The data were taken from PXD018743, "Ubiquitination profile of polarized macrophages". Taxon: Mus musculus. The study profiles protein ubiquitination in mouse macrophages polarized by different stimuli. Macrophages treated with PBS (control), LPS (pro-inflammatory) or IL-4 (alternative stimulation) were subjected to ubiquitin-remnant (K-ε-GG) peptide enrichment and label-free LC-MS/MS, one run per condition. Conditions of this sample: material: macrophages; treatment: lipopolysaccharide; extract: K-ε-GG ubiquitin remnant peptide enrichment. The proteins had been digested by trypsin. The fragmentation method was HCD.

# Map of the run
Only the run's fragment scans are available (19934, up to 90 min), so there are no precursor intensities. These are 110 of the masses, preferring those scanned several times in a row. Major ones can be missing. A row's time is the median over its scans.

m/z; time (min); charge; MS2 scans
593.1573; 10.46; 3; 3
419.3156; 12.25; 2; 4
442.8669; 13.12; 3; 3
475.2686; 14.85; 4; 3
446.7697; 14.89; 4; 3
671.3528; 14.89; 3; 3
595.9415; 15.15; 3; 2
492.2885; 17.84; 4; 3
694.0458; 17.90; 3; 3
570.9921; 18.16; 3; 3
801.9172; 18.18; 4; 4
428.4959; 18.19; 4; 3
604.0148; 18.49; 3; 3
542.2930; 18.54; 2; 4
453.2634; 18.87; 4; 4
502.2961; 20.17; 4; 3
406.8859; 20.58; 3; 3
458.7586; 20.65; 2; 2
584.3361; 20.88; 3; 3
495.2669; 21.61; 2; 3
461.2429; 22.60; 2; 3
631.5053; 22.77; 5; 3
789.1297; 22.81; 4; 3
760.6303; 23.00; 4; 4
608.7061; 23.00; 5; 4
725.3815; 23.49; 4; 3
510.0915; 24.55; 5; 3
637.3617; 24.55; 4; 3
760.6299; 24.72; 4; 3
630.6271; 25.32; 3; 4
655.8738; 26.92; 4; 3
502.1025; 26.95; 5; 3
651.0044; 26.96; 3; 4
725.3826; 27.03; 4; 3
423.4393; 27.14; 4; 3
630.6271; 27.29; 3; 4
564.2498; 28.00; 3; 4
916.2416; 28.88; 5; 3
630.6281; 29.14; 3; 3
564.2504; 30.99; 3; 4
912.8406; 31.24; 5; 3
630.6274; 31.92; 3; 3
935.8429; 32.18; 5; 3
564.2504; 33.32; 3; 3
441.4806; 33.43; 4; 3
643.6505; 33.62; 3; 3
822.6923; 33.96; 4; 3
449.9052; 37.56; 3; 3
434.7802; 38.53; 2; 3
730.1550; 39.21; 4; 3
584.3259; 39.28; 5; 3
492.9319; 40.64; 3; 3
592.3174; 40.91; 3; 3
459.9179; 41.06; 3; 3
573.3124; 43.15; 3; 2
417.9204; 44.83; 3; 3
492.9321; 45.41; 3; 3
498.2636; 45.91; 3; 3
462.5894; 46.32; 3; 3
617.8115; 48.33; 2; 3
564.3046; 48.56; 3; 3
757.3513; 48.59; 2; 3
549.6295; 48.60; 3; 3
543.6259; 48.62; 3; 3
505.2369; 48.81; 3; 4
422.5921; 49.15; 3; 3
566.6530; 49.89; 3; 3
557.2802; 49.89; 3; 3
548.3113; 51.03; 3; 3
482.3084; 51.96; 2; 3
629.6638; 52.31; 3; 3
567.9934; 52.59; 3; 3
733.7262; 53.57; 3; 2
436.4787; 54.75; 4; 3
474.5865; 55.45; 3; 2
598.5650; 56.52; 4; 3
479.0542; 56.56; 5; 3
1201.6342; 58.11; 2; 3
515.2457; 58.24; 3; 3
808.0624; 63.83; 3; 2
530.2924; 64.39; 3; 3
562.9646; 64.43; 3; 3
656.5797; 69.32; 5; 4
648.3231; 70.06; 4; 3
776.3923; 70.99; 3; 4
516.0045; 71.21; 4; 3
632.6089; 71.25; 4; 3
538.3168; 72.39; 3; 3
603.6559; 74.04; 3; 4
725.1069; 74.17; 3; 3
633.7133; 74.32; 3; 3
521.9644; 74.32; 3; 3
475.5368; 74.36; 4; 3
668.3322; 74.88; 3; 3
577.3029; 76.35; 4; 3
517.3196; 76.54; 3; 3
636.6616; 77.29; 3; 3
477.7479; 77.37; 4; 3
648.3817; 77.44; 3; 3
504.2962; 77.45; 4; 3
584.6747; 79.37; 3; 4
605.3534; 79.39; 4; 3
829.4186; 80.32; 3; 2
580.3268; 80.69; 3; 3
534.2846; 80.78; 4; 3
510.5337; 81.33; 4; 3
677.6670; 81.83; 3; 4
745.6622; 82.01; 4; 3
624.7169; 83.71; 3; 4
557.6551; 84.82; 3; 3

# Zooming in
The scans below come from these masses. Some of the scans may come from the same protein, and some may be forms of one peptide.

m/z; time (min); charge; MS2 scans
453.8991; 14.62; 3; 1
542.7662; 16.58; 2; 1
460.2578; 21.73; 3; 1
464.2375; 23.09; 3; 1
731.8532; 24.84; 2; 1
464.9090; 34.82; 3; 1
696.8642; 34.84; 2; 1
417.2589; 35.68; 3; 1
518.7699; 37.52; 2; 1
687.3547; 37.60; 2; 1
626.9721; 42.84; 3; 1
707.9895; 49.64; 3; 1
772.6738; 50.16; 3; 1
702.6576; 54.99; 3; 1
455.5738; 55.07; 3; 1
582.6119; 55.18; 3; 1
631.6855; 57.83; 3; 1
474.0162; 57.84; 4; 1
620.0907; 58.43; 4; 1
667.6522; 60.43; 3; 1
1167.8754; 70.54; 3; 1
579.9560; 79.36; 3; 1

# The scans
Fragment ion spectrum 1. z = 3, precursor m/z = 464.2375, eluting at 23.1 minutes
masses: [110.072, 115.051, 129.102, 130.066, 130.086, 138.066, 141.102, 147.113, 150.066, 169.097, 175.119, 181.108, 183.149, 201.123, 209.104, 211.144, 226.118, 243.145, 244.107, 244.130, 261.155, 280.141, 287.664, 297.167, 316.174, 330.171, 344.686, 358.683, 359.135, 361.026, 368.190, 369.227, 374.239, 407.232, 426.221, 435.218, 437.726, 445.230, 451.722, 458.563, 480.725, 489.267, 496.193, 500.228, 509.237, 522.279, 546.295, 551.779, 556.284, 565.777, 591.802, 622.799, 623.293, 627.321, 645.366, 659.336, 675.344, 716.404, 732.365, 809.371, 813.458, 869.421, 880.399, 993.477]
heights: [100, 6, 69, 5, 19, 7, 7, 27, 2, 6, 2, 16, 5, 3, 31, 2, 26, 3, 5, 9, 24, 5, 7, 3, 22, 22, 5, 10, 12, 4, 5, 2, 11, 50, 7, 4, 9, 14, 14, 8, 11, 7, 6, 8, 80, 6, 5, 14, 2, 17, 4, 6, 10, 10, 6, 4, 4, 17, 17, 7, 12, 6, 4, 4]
ID: HAAK(+114.04)HGWDINK (firm, 99%)
Source protein: Interferon regulatory factor 1 (Irf1, P15314)
Interpreted peaks: imm(H) (110.072), y1-H2O (129.102), y1-NH3 (130.086), y1 (147.113), a2 (181.108), b2 (209.104), y2-H2O (243.145), internal GW (244.107), y2-NH3 (244.130), y2 (261.155), b3 (280.141), b5(2+) (330.171), b6(2+) (358.683), internal GWD (359.135), y3 (374.239), y7(2+) (435.218), b7(2+) (451.722), p-NH3(3+) (458.563), y4 (489.267), internal HGWD (496.193), b8-H2O(2+) (500.228), b8(2+) (509.237), b4 (522.279), y8(2+) (556.284), b9(2+) (565.777), y9(2+) (591.802), b10(2+) (622.799), y10(2+) (627.321), b5 (659.336), y5 (675.344), y6 (732.365), y7 (869.421)

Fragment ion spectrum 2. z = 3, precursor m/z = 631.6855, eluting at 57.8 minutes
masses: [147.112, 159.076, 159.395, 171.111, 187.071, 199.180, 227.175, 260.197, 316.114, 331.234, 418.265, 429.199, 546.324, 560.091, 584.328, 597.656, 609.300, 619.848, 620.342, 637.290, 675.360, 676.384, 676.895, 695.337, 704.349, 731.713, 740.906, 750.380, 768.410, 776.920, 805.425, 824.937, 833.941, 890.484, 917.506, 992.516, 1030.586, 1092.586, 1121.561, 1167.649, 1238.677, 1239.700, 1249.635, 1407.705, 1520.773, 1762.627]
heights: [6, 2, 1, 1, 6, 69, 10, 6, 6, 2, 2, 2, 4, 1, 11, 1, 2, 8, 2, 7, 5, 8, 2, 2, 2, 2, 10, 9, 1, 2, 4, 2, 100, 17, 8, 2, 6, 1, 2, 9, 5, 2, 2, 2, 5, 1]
ID: LIGEELAHLK(+114.04)EQSALK (firm, 99%)
Source protein: Ataxin-3 (Atxn3, Q9CVD2)
Interpreted peaks: y1 (147.112), internal SA (159.076), internal IG (171.111), internal GE (187.071), a2 (199.180), b2 (227.175), y2 (260.197), internal GEE (316.114), y3 (331.234), y4 (418.265), internal IGEE (429.199), y5 (546.324), y9(2+) (584.328), y10(2+) (619.848), y6 (675.360), y11(2+) (676.384), y12(2+) (740.906), y13(2+) (805.425), y14-H2O(2+) (824.937), y14(2+) (833.941), y15(2+) (890.484), y7 (917.506), y8 (1030.586), y9 (1167.649), y10 (1238.677)

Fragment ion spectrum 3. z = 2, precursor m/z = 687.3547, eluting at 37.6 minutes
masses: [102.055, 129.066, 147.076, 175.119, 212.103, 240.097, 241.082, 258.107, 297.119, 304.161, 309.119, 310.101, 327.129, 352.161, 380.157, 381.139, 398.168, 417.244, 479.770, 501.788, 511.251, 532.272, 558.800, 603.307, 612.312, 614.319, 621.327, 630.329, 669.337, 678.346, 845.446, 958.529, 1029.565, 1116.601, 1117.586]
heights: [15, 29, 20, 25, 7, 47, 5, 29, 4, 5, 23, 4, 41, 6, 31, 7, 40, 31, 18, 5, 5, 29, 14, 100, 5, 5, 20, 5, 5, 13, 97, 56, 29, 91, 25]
ID: EQSALK(+114.04)ADLER (firm, 99%)
Source protein: Ataxin-3 (Atxn3, Q9CVD2)
Interpreted peaks: a1 (102.055), y1 (175.119), b2-H2O (240.097), b2-NH3 (241.082), b2 (258.107), y2 (304.161), b3-H2O (327.129), b4-H2O (398.168), y3 (417.244), y7(2+) (479.770), b5-H2O (511.251), y4 (532.272), y9(2+) (558.800), y5 (603.307), y10-NH3(2+) (614.319), p-H2O(2+) (678.346), y6 (845.446), y7 (958.529), y8 (1029.565), y9 (1116.601)

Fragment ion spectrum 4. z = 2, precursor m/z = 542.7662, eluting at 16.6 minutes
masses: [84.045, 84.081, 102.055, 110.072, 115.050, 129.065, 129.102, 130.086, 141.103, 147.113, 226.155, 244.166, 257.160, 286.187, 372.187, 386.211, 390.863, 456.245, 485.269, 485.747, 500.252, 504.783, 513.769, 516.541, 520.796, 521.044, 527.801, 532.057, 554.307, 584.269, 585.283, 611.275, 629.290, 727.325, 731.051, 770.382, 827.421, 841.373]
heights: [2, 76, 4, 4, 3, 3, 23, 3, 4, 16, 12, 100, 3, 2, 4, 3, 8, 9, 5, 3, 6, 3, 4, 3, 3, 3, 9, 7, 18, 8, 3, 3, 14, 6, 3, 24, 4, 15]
ID: AGEK(+114.04)EPDPK (firm, 99%)
Source protein: Interferon regulatory factor 1 (Irf1, P15314)
Interpreted peaks: imm(E-H2O) (84.045), imm(K-NH3) (84.081), imm(E) (102.055), b2 (129.065), y1-H2O (129.102), y1-NH3 (130.086), y1 (147.113), y2-H2O (226.155), y2 (244.166), internal EK(+114.04) (372.187), y4 (456.245), b4 (500.252), internal K(+114.04)EPD (584.269), y5 (585.283), b5-H2O (611.275), b5 (629.290), y6 (827.421), b7 (841.373)

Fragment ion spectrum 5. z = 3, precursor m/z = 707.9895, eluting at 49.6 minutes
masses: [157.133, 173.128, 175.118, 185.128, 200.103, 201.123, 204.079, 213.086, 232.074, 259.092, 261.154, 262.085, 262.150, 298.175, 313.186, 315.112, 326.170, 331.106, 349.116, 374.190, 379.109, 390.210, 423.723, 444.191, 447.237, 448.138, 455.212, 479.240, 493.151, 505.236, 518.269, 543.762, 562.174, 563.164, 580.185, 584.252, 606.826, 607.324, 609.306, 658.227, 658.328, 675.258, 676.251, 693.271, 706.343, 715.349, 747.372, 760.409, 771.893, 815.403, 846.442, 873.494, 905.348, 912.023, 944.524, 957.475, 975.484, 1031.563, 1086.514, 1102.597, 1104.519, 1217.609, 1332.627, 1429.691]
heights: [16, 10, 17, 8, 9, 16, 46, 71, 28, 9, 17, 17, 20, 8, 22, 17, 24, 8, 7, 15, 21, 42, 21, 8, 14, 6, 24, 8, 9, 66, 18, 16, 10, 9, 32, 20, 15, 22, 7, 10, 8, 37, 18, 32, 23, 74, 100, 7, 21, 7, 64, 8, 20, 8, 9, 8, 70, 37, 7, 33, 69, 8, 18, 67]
ID: C(+57.02)AM(+15.99)NSLPDIEEVK(+114.04)DQSR (firm, 99%)
Source protein: Interferon regulatory factor 1 (Irf1, P15314)
Interpreted peaks: internal SL-CO (173.128), y1 (175.118), internal SL (201.123), a2 (204.079), internal PD (213.086), b2 (232.074), internal EE (259.092), internal M(+15.99)N (262.085), y2 (262.150), internal SLP (298.175), b3-CH4SO (315.112), internal LPD (326.170), internal M(+15.99)NS-H2O (331.106), internal M(+15.99)NS (349.116), y5(2+) (374.190), b3 (379.109), y3 (390.210), y6(2+) (423.723), internal PDIE (455.212), y7-H2O(2+) (479.240), b4 (493.151), y4 (505.236), y8-H2O(2+) (543.762), b5-H2O (562.174), b5-NH3 (563.164), b5 (580.185), internal PDIEE (584.252), y9(2+) (609.306), b6-H2O (675.258), b6-NH3 (676.251), b6 (693.271), y11-H2O(2+) (706.343), y11(2+) (715.349), y5 (747.372), y12(2+) (771.893), y13(2+) (815.403), y6 (846.442), b8 (905.348), y7-H2O (957.475), y7 (975.484), y8-H2O (1086.514), y8 (1104.519), y9 (1217.609), y10 (1332.627), y11 (1429.691)

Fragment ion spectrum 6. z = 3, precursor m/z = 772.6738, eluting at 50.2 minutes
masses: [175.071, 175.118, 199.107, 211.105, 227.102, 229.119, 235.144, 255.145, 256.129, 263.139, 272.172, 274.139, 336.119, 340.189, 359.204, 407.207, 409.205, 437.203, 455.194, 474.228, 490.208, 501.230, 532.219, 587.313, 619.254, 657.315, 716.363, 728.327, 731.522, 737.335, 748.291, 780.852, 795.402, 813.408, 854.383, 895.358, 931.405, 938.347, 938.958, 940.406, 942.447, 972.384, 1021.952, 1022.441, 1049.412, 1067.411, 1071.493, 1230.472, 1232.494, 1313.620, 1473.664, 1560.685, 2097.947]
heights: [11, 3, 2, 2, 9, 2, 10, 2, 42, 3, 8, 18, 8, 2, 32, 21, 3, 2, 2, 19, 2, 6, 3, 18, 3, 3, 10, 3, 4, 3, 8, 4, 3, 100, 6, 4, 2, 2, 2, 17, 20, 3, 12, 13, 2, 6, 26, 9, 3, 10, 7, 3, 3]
ID: SSVYGDFSC(+57.02)K(+114.04)EEPEIDSPR (firm, 99%)
Source protein: Interferon regulatory factor 1 (Irf1, P15314)
Interpreted peaks: b2 (175.071), y1 (175.118), internal EP-CO (199.107), internal EP (227.102), internal ID (229.119), internal VY-CO (235.144), y2-NH3 (255.145), b3-H2O (256.129), internal VY (263.139), y2 (272.172), b3 (274.139), internal YGD (336.119), internal PEI (340.189), y3 (359.204), y7(2+) (407.207), a4 (409.205), b4 (437.203), y4 (474.228), internal SC(+57.02)K(+114.04) (490.208), internal K(+114.04)EE (501.230), internal C(+57.02)K(+114.04)E (532.219), y5 (587.313), y10(2+) (657.315), y6 (716.363), y11-H2O(2+) (728.327), y11(2+) (737.335), y12(2+) (780.852), y7-H2O (795.402), y7 (813.408), y13(2+) (854.383), y15-H2O(2+) (931.405), y15(2+) (940.406), y8 (942.447), y16(2+) (1021.952), y9 (1071.493), y10 (1313.620), y11 (1473.664), y12 (1560.685)

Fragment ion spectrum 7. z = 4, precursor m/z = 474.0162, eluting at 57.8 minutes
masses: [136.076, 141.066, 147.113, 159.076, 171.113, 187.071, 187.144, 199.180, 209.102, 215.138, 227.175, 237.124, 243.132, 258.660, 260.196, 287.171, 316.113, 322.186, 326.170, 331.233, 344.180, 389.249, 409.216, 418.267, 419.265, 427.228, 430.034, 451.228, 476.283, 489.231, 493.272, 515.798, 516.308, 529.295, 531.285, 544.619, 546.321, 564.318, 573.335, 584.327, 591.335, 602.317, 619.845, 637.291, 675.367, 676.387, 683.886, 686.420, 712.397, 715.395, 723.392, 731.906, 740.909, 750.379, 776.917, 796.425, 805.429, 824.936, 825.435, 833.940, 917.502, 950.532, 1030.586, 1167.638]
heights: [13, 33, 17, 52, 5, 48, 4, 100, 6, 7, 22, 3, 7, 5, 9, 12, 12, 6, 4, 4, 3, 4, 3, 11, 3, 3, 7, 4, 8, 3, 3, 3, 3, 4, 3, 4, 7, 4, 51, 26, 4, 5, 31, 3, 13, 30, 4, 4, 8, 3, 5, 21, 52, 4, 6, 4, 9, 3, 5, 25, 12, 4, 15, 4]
Same neutral mass as scan 2, in a different charge state and at about the same time. Recurring here: scan 2's y8, y9, y9(2+), y10(2+), y11(2+), y12(2+), y13(2+) and y14(2+).
ID: LIGEELAHLK(+114.04)EQSALK (firm, 99%)
Source protein: Ataxin-3 (Atxn3, Q9CVD2)
Interpreted peaks: internal SA-H2O (141.066), y1 (147.113), internal SA (159.076), internal IG (171.113), internal GE (187.071), a2 (199.180), internal AH (209.102), internal EL-CO (215.138), b2 (227.175), internal EL (243.132), y2 (260.196), internal GEE (316.113), internal LAH (322.186), y3 (331.233), y4 (418.267), internal ELAH (451.228), y8(2+) (515.798), y5-NH3 (529.295), y5 (546.321), y9(2+) (584.327), y10(2+) (619.845), y6 (675.367), y11(2+) (676.387), y12-H2O(2+) (731.906), y12(2+) (740.909), y13-H2O(2+) (796.425), y13(2+) (805.429), y14-H2O(2+) (824.936), y14-H2O(2+)+i (825.435), y14(2+) (833.940), y7 (917.502), y8 (1030.586), y9 (1167.638)

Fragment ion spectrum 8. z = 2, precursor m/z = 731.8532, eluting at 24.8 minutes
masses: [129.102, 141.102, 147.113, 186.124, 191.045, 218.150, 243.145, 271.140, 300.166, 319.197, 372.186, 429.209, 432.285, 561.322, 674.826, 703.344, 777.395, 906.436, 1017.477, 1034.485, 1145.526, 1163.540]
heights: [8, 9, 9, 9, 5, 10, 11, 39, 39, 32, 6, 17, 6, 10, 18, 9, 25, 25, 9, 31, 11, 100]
ID: GK(+114.04)EQESEELTAK (firm, 99%)
Source protein: Kinetochore protein Spc25 (Spc25, Q3UA16)
Interpreted peaks: y1-H2O (129.102), y1 (147.113), y2 (218.150), b2 (300.166), y3 (319.197), internal K(+114.04)E (372.186), b3 (429.209), y4 (432.285), y5 (561.322), y11(2+) (703.344), y7 (777.395), y8 (906.436), y9-NH3 (1017.477), y9 (1034.485), y10-H2O (1145.526), y10 (1163.540)

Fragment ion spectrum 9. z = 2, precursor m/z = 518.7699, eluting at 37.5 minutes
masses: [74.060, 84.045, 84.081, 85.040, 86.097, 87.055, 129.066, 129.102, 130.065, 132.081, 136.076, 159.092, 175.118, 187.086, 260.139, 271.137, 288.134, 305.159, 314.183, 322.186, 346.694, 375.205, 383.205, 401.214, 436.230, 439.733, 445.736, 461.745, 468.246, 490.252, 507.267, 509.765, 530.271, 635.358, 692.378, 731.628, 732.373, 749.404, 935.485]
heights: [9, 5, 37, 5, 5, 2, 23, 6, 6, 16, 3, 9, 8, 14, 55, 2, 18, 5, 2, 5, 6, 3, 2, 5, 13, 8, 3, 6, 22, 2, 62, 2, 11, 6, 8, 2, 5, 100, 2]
ID: TWK(+114.04)ANFR (firm, 99%)
Source protein: Interferon regulatory factor 1 (Irf1, P15314) (or a close relative)
Interpreted peaks: a1 (74.060), imm(N) (87.055), imm(W) (159.092), y1 (175.118), a2 (260.139), b2 (288.134), y2-NH3 (305.159), internal K(+114.04)A (314.183), y2 (322.186), y5(2+) (375.205), y3 (436.230), y6(2+) (468.246), y4 (507.267), p-H2O(2+) (509.765), b3 (530.271), y5-NH3 (732.373), y5 (749.404), y6 (935.485)

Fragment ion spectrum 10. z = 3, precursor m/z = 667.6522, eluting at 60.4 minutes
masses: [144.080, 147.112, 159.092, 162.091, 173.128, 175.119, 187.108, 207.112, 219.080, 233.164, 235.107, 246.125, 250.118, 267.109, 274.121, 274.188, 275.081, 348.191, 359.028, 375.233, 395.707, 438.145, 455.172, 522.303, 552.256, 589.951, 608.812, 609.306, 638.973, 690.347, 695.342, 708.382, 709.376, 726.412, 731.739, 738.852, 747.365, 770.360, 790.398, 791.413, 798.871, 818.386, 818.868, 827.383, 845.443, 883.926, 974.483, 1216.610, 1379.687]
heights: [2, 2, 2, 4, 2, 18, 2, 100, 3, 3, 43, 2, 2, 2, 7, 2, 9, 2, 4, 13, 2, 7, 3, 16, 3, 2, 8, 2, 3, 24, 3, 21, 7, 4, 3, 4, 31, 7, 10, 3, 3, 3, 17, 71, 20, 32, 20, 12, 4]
ID: SFIC(+57.02)NYK(+114.04)EHWFTVR (firm, 99%)
Source protein: Ataxin-3 (Atxn3, Q9CVD2)
Interpreted peaks: imm(W) (159.092), y1 (175.119), a2 (207.112), b2 (235.107), internal IC(+57.02)-CO (246.125), internal EH (267.109), internal IC(+57.02) (274.121), y2 (274.188), internal C(+57.02)N (275.081), b3 (348.191), y3 (375.233), internal C(+57.02)NY (438.145), y4 (522.303), y8(2+) (608.812), y9(2+) (690.347), y5 (708.382), y10-NH3(2+) (738.852), y10(2+) (747.365), y11-H2O(2+) (818.386), y11-NH3(2+) (818.868), y11(2+) (827.383), y6 (845.443), y12(2+) (883.926), y7 (974.483), y8 (1216.610), y9 (1379.687)

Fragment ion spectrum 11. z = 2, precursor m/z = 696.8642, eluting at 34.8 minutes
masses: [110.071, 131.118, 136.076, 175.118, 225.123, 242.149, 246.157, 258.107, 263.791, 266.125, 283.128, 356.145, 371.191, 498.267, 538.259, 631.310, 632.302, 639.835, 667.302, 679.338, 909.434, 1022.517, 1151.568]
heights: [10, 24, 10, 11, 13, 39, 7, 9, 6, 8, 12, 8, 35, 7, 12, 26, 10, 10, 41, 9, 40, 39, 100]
ID: IQELK(+114.04)EEYAR (good, 90%)
Source protein: Kinetochore protein Spc25 (Spc25, Q3UA16)
Interpreted peaks: imm(Y) (136.076), y1 (175.118), b2-NH3 (225.123), b2 (242.149), y2 (246.157), internal QE (258.107), b3 (371.191), y4 (538.259), y9-H2O(2+) (631.310), y5 (667.302), y6 (909.434), y7 (1022.517), y8 (1151.568)

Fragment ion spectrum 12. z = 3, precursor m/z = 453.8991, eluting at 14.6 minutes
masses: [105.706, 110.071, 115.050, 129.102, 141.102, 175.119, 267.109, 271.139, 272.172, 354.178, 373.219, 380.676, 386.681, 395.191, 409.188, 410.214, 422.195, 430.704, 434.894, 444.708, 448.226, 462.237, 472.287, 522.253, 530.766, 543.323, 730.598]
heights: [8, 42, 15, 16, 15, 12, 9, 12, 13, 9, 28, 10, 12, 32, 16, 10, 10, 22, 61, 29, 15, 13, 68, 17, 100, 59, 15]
ID: GK(+114.04)HENHAVTPR (firm, 99%)
Source protein: Activating signal cointegrator 1 complex subunit 3 (Ascc3, E9PZJ8)
Interpreted peaks: imm(H) (110.071), y1 (175.119), internal HE (267.109), y2 (272.172), y9(3+) (354.178), y3 (373.219), b6(2+) (409.188), y10(3+) (434.894), b7(2+) (444.708), p-NH3(3+) (448.226), y8(2+) (462.237), y4 (472.287), y9-NH3(2+) (522.253), y9(2+) (530.766), y5 (543.323)

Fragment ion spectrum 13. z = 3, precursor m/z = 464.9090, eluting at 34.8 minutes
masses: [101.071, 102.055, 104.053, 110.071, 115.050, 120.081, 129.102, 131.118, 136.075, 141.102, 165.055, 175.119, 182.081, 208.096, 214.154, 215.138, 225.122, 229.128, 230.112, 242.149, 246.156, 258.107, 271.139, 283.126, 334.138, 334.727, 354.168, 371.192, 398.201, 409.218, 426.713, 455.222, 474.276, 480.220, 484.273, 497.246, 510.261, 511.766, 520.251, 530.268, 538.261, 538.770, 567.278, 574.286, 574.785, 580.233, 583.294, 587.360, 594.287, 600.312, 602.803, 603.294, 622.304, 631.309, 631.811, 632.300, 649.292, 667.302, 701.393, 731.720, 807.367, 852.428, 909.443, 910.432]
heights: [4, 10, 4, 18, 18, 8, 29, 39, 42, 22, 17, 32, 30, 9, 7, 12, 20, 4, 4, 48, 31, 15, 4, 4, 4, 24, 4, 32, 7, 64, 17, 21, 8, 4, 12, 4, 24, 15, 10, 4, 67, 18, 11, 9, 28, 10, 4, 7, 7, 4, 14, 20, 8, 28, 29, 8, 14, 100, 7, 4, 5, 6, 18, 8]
The same neutral mass as scan 11, in a different charge state and at about the same time. The peaks in common include scan 11's b2, b3, y1, y2, y4, y5 and y6.
ID: IQELK(+114.04)EEYAR (firm, 99%)
Source protein: Kinetochore protein Spc25 (Spc25, Q3UA16)
Interpreted peaks: imm(Q) (101.071), imm(E) (102.055), imm(Y) (136.075), y1 (175.119), a2 (214.154), b2-NH3 (225.122), y2-NH3 (229.128), internal QE-CO (230.112), b2 (242.149), y2 (246.156), internal QE (258.107), b3-NH3 (354.168), b3 (371.192), y3 (409.218), y6(2+) (455.222), b4 (484.273), y7(2+) (511.766), y4-H2O (520.251), y4 (538.261), y8-H2O(2+) (567.278), b8(2+) (574.286), y9-H2O(2+) (631.309), y9-H2O(2+)+i (631.811), y5-H2O (649.292), y5 (667.302), y6 (909.443)

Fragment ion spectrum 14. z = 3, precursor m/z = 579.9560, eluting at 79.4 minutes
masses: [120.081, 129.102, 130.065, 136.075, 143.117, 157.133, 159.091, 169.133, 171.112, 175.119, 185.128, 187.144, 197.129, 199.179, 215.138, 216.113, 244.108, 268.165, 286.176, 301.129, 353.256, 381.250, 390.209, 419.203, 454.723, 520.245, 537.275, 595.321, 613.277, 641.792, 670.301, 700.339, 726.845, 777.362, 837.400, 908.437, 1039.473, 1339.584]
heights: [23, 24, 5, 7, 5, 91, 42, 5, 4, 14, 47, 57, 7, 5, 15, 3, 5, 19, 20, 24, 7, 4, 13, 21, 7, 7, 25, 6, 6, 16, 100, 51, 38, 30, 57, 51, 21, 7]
ID: ALTLGGWMAHYFQSR (firm, 99%)
Source protein: Histone-lysine N-methyltransferase KMT5C (Kmt5c, Q6Q783)
Interpreted peaks: imm(F) (120.081), imm(Y) (136.075), internal LG-CO (143.117), a2 (157.133), imm(W) (159.091), internal LG (171.112), y1 (175.119), b2 (185.128), internal LT-CO (187.144), internal LT-H2O (197.129), internal LT (215.138), internal GW-CO (216.113), internal GW (244.108), b3-H2O (268.165), b3 (286.176), internal HY (301.129), b4-H2O (381.250), y3 (390.209), y6(2+) (419.203), y7(2+) (454.723), y8(2+) (520.245), y4 (537.275), y9(2+) (613.277), y10(2+) (641.792), y11(2+) (670.301), y5 (700.339), y12(2+) (726.845), y13(2+) (777.362), y6 (837.400), y7 (908.437), y8 (1039.473)

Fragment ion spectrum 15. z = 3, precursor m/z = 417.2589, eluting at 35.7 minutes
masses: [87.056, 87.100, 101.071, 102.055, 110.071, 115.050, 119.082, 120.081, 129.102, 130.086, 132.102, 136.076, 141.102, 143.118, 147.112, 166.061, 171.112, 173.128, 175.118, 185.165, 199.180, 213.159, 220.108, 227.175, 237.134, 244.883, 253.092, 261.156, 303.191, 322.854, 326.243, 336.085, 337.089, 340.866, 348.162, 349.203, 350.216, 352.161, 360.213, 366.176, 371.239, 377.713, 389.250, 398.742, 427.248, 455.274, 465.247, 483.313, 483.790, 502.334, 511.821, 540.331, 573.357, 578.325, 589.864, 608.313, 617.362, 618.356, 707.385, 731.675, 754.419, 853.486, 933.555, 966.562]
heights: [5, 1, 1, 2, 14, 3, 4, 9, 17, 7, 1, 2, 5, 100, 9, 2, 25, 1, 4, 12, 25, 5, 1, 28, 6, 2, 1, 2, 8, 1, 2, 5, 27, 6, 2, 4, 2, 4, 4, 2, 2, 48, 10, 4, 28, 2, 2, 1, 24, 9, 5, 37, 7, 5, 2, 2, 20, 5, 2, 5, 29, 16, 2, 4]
ID: AVILVHDIK(+114.04)K (firm, 99%)
Source protein: Activating signal cointegrator 1 complex subunit 3 (Ascc3, E9PZJ8)
Interpreted peaks: imm(H) (110.071), y1-H2O (129.102), y1-NH3 (130.086), a2 (143.118), y1 (147.112), b2 (171.112), internal VI-CO (185.165), internal IL-CO (199.180), internal VI (213.159), internal IL (227.175), internal VH (237.134), internal HD (253.092), internal VIL (326.243), internal LVH (350.216), internal VHD (352.161), internal HDI (366.176), y2-H2O (371.239), y5(2+) (377.713), y2 (389.250), y6(2+) (427.248), internal LVHD (465.247), y7(2+) (483.790), y3 (502.334), y8(2+) (540.331), y9(2+) (589.864), internal HDIK(+114.04) (608.313), y4 (617.362), y5 (754.419), y6 (853.486), y7 (966.562)

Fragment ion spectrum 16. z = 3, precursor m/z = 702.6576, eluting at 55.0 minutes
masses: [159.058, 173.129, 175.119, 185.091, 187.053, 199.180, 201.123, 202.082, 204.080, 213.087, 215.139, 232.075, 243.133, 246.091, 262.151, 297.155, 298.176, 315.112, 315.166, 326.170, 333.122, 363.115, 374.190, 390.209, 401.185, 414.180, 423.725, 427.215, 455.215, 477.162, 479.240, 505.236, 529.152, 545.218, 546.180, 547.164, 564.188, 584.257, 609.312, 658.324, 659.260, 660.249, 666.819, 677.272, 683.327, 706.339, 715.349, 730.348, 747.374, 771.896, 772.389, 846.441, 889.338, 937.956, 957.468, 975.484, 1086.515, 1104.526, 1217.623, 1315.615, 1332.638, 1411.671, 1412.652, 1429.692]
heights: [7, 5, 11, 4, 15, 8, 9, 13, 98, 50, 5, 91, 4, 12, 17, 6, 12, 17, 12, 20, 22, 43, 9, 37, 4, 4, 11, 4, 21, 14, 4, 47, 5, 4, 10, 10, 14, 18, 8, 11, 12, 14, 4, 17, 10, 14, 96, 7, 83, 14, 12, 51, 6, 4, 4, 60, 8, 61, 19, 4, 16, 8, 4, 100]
Against scan 5, the neutral mass is about 16.00 Da lighter. Shared peaks include scan 5's y6(2+), y7, y8, y9(2+), y10, y11, y11(2+) and y12(2+). Moved by the same mass: that scan's b3 to 363.115, b4 to 477.162, b5 to 564.188, b6 to 677.272.
ID: C(+57.02)AMNSLPDIEEVK(+114.04)DQSR (firm, 99%)
Source protein: Interferon regulatory factor 1 (Irf1, P15314)
Interpreted peaks: internal SL-CO (173.129), y1 (175.119), internal PD-CO (185.091), internal SL (201.123), internal NS (202.082), a2 (204.080), internal PD (213.087), internal IE-CO (215.139), b2 (232.075), internal IE (243.133), internal MN (246.091), y2 (262.151), internal NSL-H2O (297.155), internal SLP (298.176), internal MNS-H2O (315.112), internal NSL (315.166), internal LPD (326.170), internal MNS (333.122), b3 (363.115), y5(2+) (374.190), y3 (390.209), y6(2+) (423.725), internal PDIE (455.215), b4 (477.162), y7-H2O(2+) (479.240), y4 (505.236), b5-H2O (546.180), b5-NH3 (547.164), b5 (564.188), internal PDIEE (584.257), y9(2+) (609.312), b6-H2O (659.260), b6-NH3 (660.249), y10(2+) (666.819), b6 (677.272), internal PDIEEV (683.327), y11-H2O(2+) (706.339), y11(2+) (715.349), y5-NH3 (730.348), y5 (747.374), y12(2+) (771.896), y6 (846.441), y15(2+) (937.956), y7-H2O (957.468), y7 (975.484), y8-H2O (1086.515), y8 (1104.526), y10-NH3 (1315.615), y10 (1332.638), y11-H2O (1411.671), y11-NH3 (1412.652), y11 (1429.692)

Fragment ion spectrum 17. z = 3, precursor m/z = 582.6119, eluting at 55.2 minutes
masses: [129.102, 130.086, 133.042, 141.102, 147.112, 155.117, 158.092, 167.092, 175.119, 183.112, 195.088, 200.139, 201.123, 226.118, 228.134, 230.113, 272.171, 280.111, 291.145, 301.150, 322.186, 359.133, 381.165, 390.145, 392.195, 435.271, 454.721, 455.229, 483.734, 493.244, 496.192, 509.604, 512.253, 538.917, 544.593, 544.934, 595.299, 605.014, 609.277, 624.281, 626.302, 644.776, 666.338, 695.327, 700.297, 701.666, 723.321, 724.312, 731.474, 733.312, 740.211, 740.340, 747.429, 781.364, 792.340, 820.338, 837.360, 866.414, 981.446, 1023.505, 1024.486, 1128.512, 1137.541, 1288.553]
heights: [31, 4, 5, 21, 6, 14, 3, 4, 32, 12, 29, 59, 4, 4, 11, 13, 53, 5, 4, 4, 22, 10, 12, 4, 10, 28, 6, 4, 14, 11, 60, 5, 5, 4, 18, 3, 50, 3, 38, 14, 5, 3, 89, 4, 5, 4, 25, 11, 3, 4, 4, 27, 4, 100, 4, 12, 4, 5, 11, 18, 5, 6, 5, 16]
ID: HGWDINK(+114.04)DAC(+57.02)LFR (firm, 99%)
Source protein: Interferon regulatory factor 1 (Irf1, P15314)
Interpreted peaks: imm(C(cam)) (133.042), y1-NH3 (158.092), a2 (167.092), y1 (175.119), b2 (195.088), internal IN-CO (200.139), internal IN (228.134), y2 (322.186), internal GWD (359.133), b3 (381.165), y3 (435.271), b4 (496.192), y7(2+) (512.253), y4 (595.299), b5 (609.277), y5 (666.338), a6 (695.327), b6 (723.321), y6 (781.364), y7 (1023.505), y8 (1137.541)

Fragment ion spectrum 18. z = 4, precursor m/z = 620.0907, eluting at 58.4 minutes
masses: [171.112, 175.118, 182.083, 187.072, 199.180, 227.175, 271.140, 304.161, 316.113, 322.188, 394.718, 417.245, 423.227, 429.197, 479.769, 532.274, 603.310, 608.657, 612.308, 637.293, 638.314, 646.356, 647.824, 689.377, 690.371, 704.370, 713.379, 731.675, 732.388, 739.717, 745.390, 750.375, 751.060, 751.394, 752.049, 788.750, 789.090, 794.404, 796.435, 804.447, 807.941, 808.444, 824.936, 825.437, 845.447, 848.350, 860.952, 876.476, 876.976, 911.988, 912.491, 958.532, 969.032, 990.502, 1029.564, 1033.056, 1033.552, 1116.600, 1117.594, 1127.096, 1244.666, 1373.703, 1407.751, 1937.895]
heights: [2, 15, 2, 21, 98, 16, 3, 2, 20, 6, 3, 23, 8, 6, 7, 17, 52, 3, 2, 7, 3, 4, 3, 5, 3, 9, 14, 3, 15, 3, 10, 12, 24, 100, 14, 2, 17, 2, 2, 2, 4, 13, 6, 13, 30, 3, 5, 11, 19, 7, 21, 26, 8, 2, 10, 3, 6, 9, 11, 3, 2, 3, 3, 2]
Against scan 7, the neutral mass is about 584.30 Da heavier. Recurring here: scan 7's b2. Moved by the same mass, divided by the ion's charge: scan 7's y8(2+) to 807.941 (y13(2+) here), y9(2+) to 876.476 (y14(2+) here), y10(2+) to 911.988 (y15(2+) here), y12(2+) to 1033.056 (y17(2+) here).
ID: LIGEELAHLKEQSALK(+114.04)ADLER (firm, 99%)
Source protein: Ataxin-3 (Atxn3, Q9CVD2)
Interpreted peaks: internal IG (171.112), y1 (175.118), internal GE (187.072), a2 (199.180), b2 (227.175), y2 (304.161), internal GEE (316.113), internal LAH (322.188), y3 (417.245), y6(2+) (423.227), internal IGEE (429.197), y7(2+) (479.769), y4 (532.274), y5 (603.310), y19(3+) (751.060), y12(2+) (751.394), y20(3+) (788.750), y13(2+) (807.941), b15-NH3(2+) (808.444), y6 (845.447), y14(2+) (876.476), y14(2+)+i (876.976), y15(2+) (911.988), y7 (958.532), y8 (1029.564), y17(2+) (1033.056), y17(2+)+i (1033.552), y9 (1116.600), y9+i (1117.594), y10 (1244.666), y11 (1373.703)

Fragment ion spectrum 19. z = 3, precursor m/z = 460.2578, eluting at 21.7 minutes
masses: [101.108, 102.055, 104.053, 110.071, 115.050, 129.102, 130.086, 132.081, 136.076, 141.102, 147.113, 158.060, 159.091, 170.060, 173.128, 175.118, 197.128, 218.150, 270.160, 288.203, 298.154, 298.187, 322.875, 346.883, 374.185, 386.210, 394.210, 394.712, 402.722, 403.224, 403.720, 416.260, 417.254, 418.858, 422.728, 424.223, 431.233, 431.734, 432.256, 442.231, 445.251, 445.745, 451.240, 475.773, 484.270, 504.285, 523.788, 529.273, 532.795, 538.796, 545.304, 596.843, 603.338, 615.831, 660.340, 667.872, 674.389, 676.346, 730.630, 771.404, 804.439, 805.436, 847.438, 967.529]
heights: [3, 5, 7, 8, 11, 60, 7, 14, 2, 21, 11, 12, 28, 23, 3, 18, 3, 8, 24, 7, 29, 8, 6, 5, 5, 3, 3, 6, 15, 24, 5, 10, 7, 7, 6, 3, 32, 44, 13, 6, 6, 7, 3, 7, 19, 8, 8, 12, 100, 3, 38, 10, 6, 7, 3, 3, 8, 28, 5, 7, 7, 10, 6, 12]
ID: WKPPVK(+114.04)SSHAK (firm, 99%)
Source protein: Activating signal cointegrator 1 complex subunit 3 (Ascc3, E9PZJ8)
Interpreted peaks: imm(K) (101.108), imm(H) (110.071), y1-H2O (129.102), y1-NH3 (130.086), y1 (147.113), imm(W) (159.091), y2 (218.150), b2-NH3 (298.154), y6(2+) (386.210), y8(2+) (484.270), y9-H2O(2+) (523.788), y5 (529.273), y9(2+) (532.795), y10(2+) (596.843), y6 (771.404), y8 (967.529)

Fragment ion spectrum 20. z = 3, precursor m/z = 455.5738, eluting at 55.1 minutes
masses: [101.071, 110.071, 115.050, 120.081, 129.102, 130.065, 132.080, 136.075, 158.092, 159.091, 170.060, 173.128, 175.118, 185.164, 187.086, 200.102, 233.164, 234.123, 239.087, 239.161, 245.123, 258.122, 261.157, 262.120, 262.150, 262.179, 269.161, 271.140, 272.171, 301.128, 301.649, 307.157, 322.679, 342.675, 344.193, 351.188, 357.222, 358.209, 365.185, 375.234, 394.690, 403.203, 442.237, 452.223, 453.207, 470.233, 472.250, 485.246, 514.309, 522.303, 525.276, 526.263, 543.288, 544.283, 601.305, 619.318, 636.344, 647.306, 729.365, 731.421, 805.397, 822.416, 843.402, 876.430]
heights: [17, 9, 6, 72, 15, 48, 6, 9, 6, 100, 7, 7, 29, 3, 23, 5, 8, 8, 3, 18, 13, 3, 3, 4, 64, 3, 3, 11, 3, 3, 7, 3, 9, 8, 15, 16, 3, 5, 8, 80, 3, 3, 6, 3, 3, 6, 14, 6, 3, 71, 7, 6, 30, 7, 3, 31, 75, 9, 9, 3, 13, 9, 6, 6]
ID: TK(+114.04)QAWNFLSR (firm, 99%)
Source protein: Activating signal cointegrator 1 complex subunit 3 (Ascc3, E9PZJ8)
Interpreted peaks: imm(Q) (101.071), imm(F) (120.081), y1-NH3 (158.092), imm(W) (159.091), y1 (175.118), internal QA (200.102), internal FL-CO (233.164), y2-NH3 (245.123), internal AW (258.122), internal FL (261.157), y2 (262.150), internal WN (301.128), b2 (344.193), y3-H2O (357.222), y3-NH3 (358.209), b5(2+) (365.185), y3 (375.234), y6-NH3(2+) (403.203), internal K(+114.04)QA (442.237), b3 (472.250), y4 (522.303), b4-H2O (525.276), b4-NH3 (526.263), b4 (543.288), y5-NH3 (619.318), y5 (636.344), b5 (729.365), y6-NH3 (805.397), y6 (822.416), b6 (843.402), y7-NH3 (876.430)

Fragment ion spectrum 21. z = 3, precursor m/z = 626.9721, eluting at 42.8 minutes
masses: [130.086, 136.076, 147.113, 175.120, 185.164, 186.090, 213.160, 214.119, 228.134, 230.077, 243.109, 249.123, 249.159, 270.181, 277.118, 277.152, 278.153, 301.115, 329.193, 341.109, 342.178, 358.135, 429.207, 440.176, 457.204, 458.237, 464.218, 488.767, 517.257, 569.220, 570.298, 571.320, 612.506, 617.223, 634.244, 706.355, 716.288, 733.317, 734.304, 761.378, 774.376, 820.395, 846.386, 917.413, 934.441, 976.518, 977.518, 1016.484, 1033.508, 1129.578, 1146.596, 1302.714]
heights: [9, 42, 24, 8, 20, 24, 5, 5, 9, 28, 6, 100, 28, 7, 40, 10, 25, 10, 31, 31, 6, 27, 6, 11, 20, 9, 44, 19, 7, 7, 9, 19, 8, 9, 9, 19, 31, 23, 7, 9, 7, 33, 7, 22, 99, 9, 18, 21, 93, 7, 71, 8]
ID: FEDNAGVIVNNK(+114.04)GEMK (firm, 99%)
Source protein: Large ribosomal subunit protein uL14 (Rpl23, P62830)
Interpreted peaks: y1-NH3 (130.086), y1 (147.113), internal VI-CO (185.164), internal VI (213.160), internal VN (214.119), internal AGV (228.134), internal DN (230.077), internal NAG (243.109), a2 (249.123), internal GVI (270.181), b2 (277.118), y2 (278.153), internal DNA (301.115), internal NAGV (342.178), internal DNAG (358.135), internal K(+114.04)GE (429.207), y4 (464.218), y8(2+) (517.257), internal VNNK(+114.04) (570.298), b6-NH3 (617.223), b6 (634.244), y5 (706.355), b7-NH3 (716.288), b7 (733.317), y6 (820.395), y7-NH3 (917.413), y7 (934.441), y8-NH3 (1016.484), y8 (1033.508), y9-NH3 (1129.578), y9 (1146.596)

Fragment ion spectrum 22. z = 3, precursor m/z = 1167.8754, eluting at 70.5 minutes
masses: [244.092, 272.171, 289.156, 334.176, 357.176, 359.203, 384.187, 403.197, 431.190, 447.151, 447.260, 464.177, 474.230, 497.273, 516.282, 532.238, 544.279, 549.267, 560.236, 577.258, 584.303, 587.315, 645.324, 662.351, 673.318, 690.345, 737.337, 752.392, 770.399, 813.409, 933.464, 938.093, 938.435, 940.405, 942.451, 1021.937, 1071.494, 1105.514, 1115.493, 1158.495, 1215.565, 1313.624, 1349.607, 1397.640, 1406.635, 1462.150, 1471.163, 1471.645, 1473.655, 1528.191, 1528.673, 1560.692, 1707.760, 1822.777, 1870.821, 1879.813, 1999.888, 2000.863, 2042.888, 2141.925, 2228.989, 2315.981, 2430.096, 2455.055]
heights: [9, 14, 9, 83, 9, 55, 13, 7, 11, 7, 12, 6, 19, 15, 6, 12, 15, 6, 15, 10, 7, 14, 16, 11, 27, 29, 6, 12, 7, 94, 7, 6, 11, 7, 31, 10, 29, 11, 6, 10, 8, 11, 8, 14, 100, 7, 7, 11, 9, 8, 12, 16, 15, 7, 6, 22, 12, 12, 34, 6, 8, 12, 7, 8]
Against scan 6, this peptide measures about 1185.60 Da heavier. Recurring here: that scan's y8, y9, y10, y11, y11(2+), y12, y15(2+) and y16(2+).
ID: GYLLNEPGTQLSSVYGDFSC(+57.02)K(+114.04)EEPEIDSPR (firm, 99%)
Source protein: Interferon regulatory factor 1 (Irf1, P15314)
Interpreted peaks: internal NE (244.092), y2 (272.171), b3 (334.176), internal LNE (357.176), y3 (359.203), internal PGTQ (384.187), b4 (447.260), y4 (474.230), internal PGTQL (497.273), b5-NH3 (544.279), internal PGTQLS (584.303), y5 (587.315), a6 (662.351), b6-NH3 (673.318), b6 (690.345), y11(2+) (737.337), y7 (813.409), y15(2+) (940.405), y8 (942.451), y16(2+) (1021.937), y9 (1071.494), y19(2+) (1158.495), y10 (1313.624), y23-NH3(2+) (1349.607), y24-H2O(2+) (1397.640), y24(2+) (1406.635), y25-H2O(2+) (1462.150), y25(2+) (1471.163), y11 (1473.655), y26(2+) (1528.191), y12 (1560.692), y13 (1707.760), y14 (1822.777), y15 (1879.813), y16 (2042.888), y17 (2141.925), y18 (2228.989), y19 (2315.981)

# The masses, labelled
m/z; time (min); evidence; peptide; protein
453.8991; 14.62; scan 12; GK(+114.04)HENHAVTPR; Ascc3
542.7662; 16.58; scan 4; AGEK(+114.04)EPDPK; Irf1
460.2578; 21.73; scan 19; WKPPVK(+114.04)SSHAK; Ascc3
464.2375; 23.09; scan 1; HAAK(+114.04)HGWDINK; Irf1
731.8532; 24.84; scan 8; GK(+114.04)EQESEELTAK; Spc25
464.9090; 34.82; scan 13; IQELK(+114.04)EEYAR; Spc25
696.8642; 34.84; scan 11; IQELK(+114.04)EEYAR; Spc25
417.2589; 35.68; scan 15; AVILVHDIK(+114.04)K; Ascc3
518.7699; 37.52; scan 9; TWK(+114.04)ANFR; Irf1 (or a close relative)
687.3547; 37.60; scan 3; EQSALK(+114.04)ADLER; Atxn3
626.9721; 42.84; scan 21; FEDNAGVIVNNK(+114.04)GEMK; Rpl23
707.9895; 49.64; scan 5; C(+57.02)AM(+15.99)NSLPDIEEVK(+114.04)DQSR; Irf1
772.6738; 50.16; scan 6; SSVYGDFSC(+57.02)K(+114.04)EEPEIDSPR; Irf1
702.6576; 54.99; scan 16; C(+57.02)AMNSLPDIEEVK(+114.04)DQSR; Irf1
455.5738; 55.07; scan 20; TK(+114.04)QAWNFLSR; Ascc3
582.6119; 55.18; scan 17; HGWDINK(+114.04)DAC(+57.02)LFR; Irf1
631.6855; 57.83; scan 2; LIGEELAHLK(+114.04)EQSALK; Atxn3
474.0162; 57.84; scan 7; LIGEELAHLK(+114.04)EQSALK; Atxn3
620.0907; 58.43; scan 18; LIGEELAHLKEQSALK(+114.04)ADLER; Atxn3
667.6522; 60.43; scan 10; SFIC(+57.02)NYK(+114.04)EHWFTVR; Atxn3
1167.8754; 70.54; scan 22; GYLLNEPGTQLSSVYGDFSC(+57.02)K(+114.04)EEPEIDSPR; Irf1
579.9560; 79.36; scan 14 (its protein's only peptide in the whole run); ALTLGGWMAHYFQSR; Kmt5c (rests on one peptide)

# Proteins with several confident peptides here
- Scans 1, 4, 5, 6, 9, 16, 17 and 22: 7 peptides of Interferon regulatory factor 1 (Irf1, P15314). These scans cover residues 40-56, 67-99 and 256-285 of its 329 residues. 1 of the peptides could also come from a close relative.
- Scans 2, 3, 7, 10 and 18: 4 peptides of Ataxin-3 (Atxn3, Q9CVD2). These scans cover residues 111-124 and 191-211 of its 355 residues.
- Scans 8, 11 and 13: 2 peptides of Kinetochore protein Spc25 (Spc25, Q3UA16). These scans cover residues 93-114 of its 226 residues.
- Scans 12, 15, 19 and 20: 4 peptides of Activating signal cointegrator 1 complex subunit 3 (Ascc3, E9PZJ8). These scans cover residues 1702-1711, 1979-1989, 2024-2033 and 2097-2107 of its 2198 residues.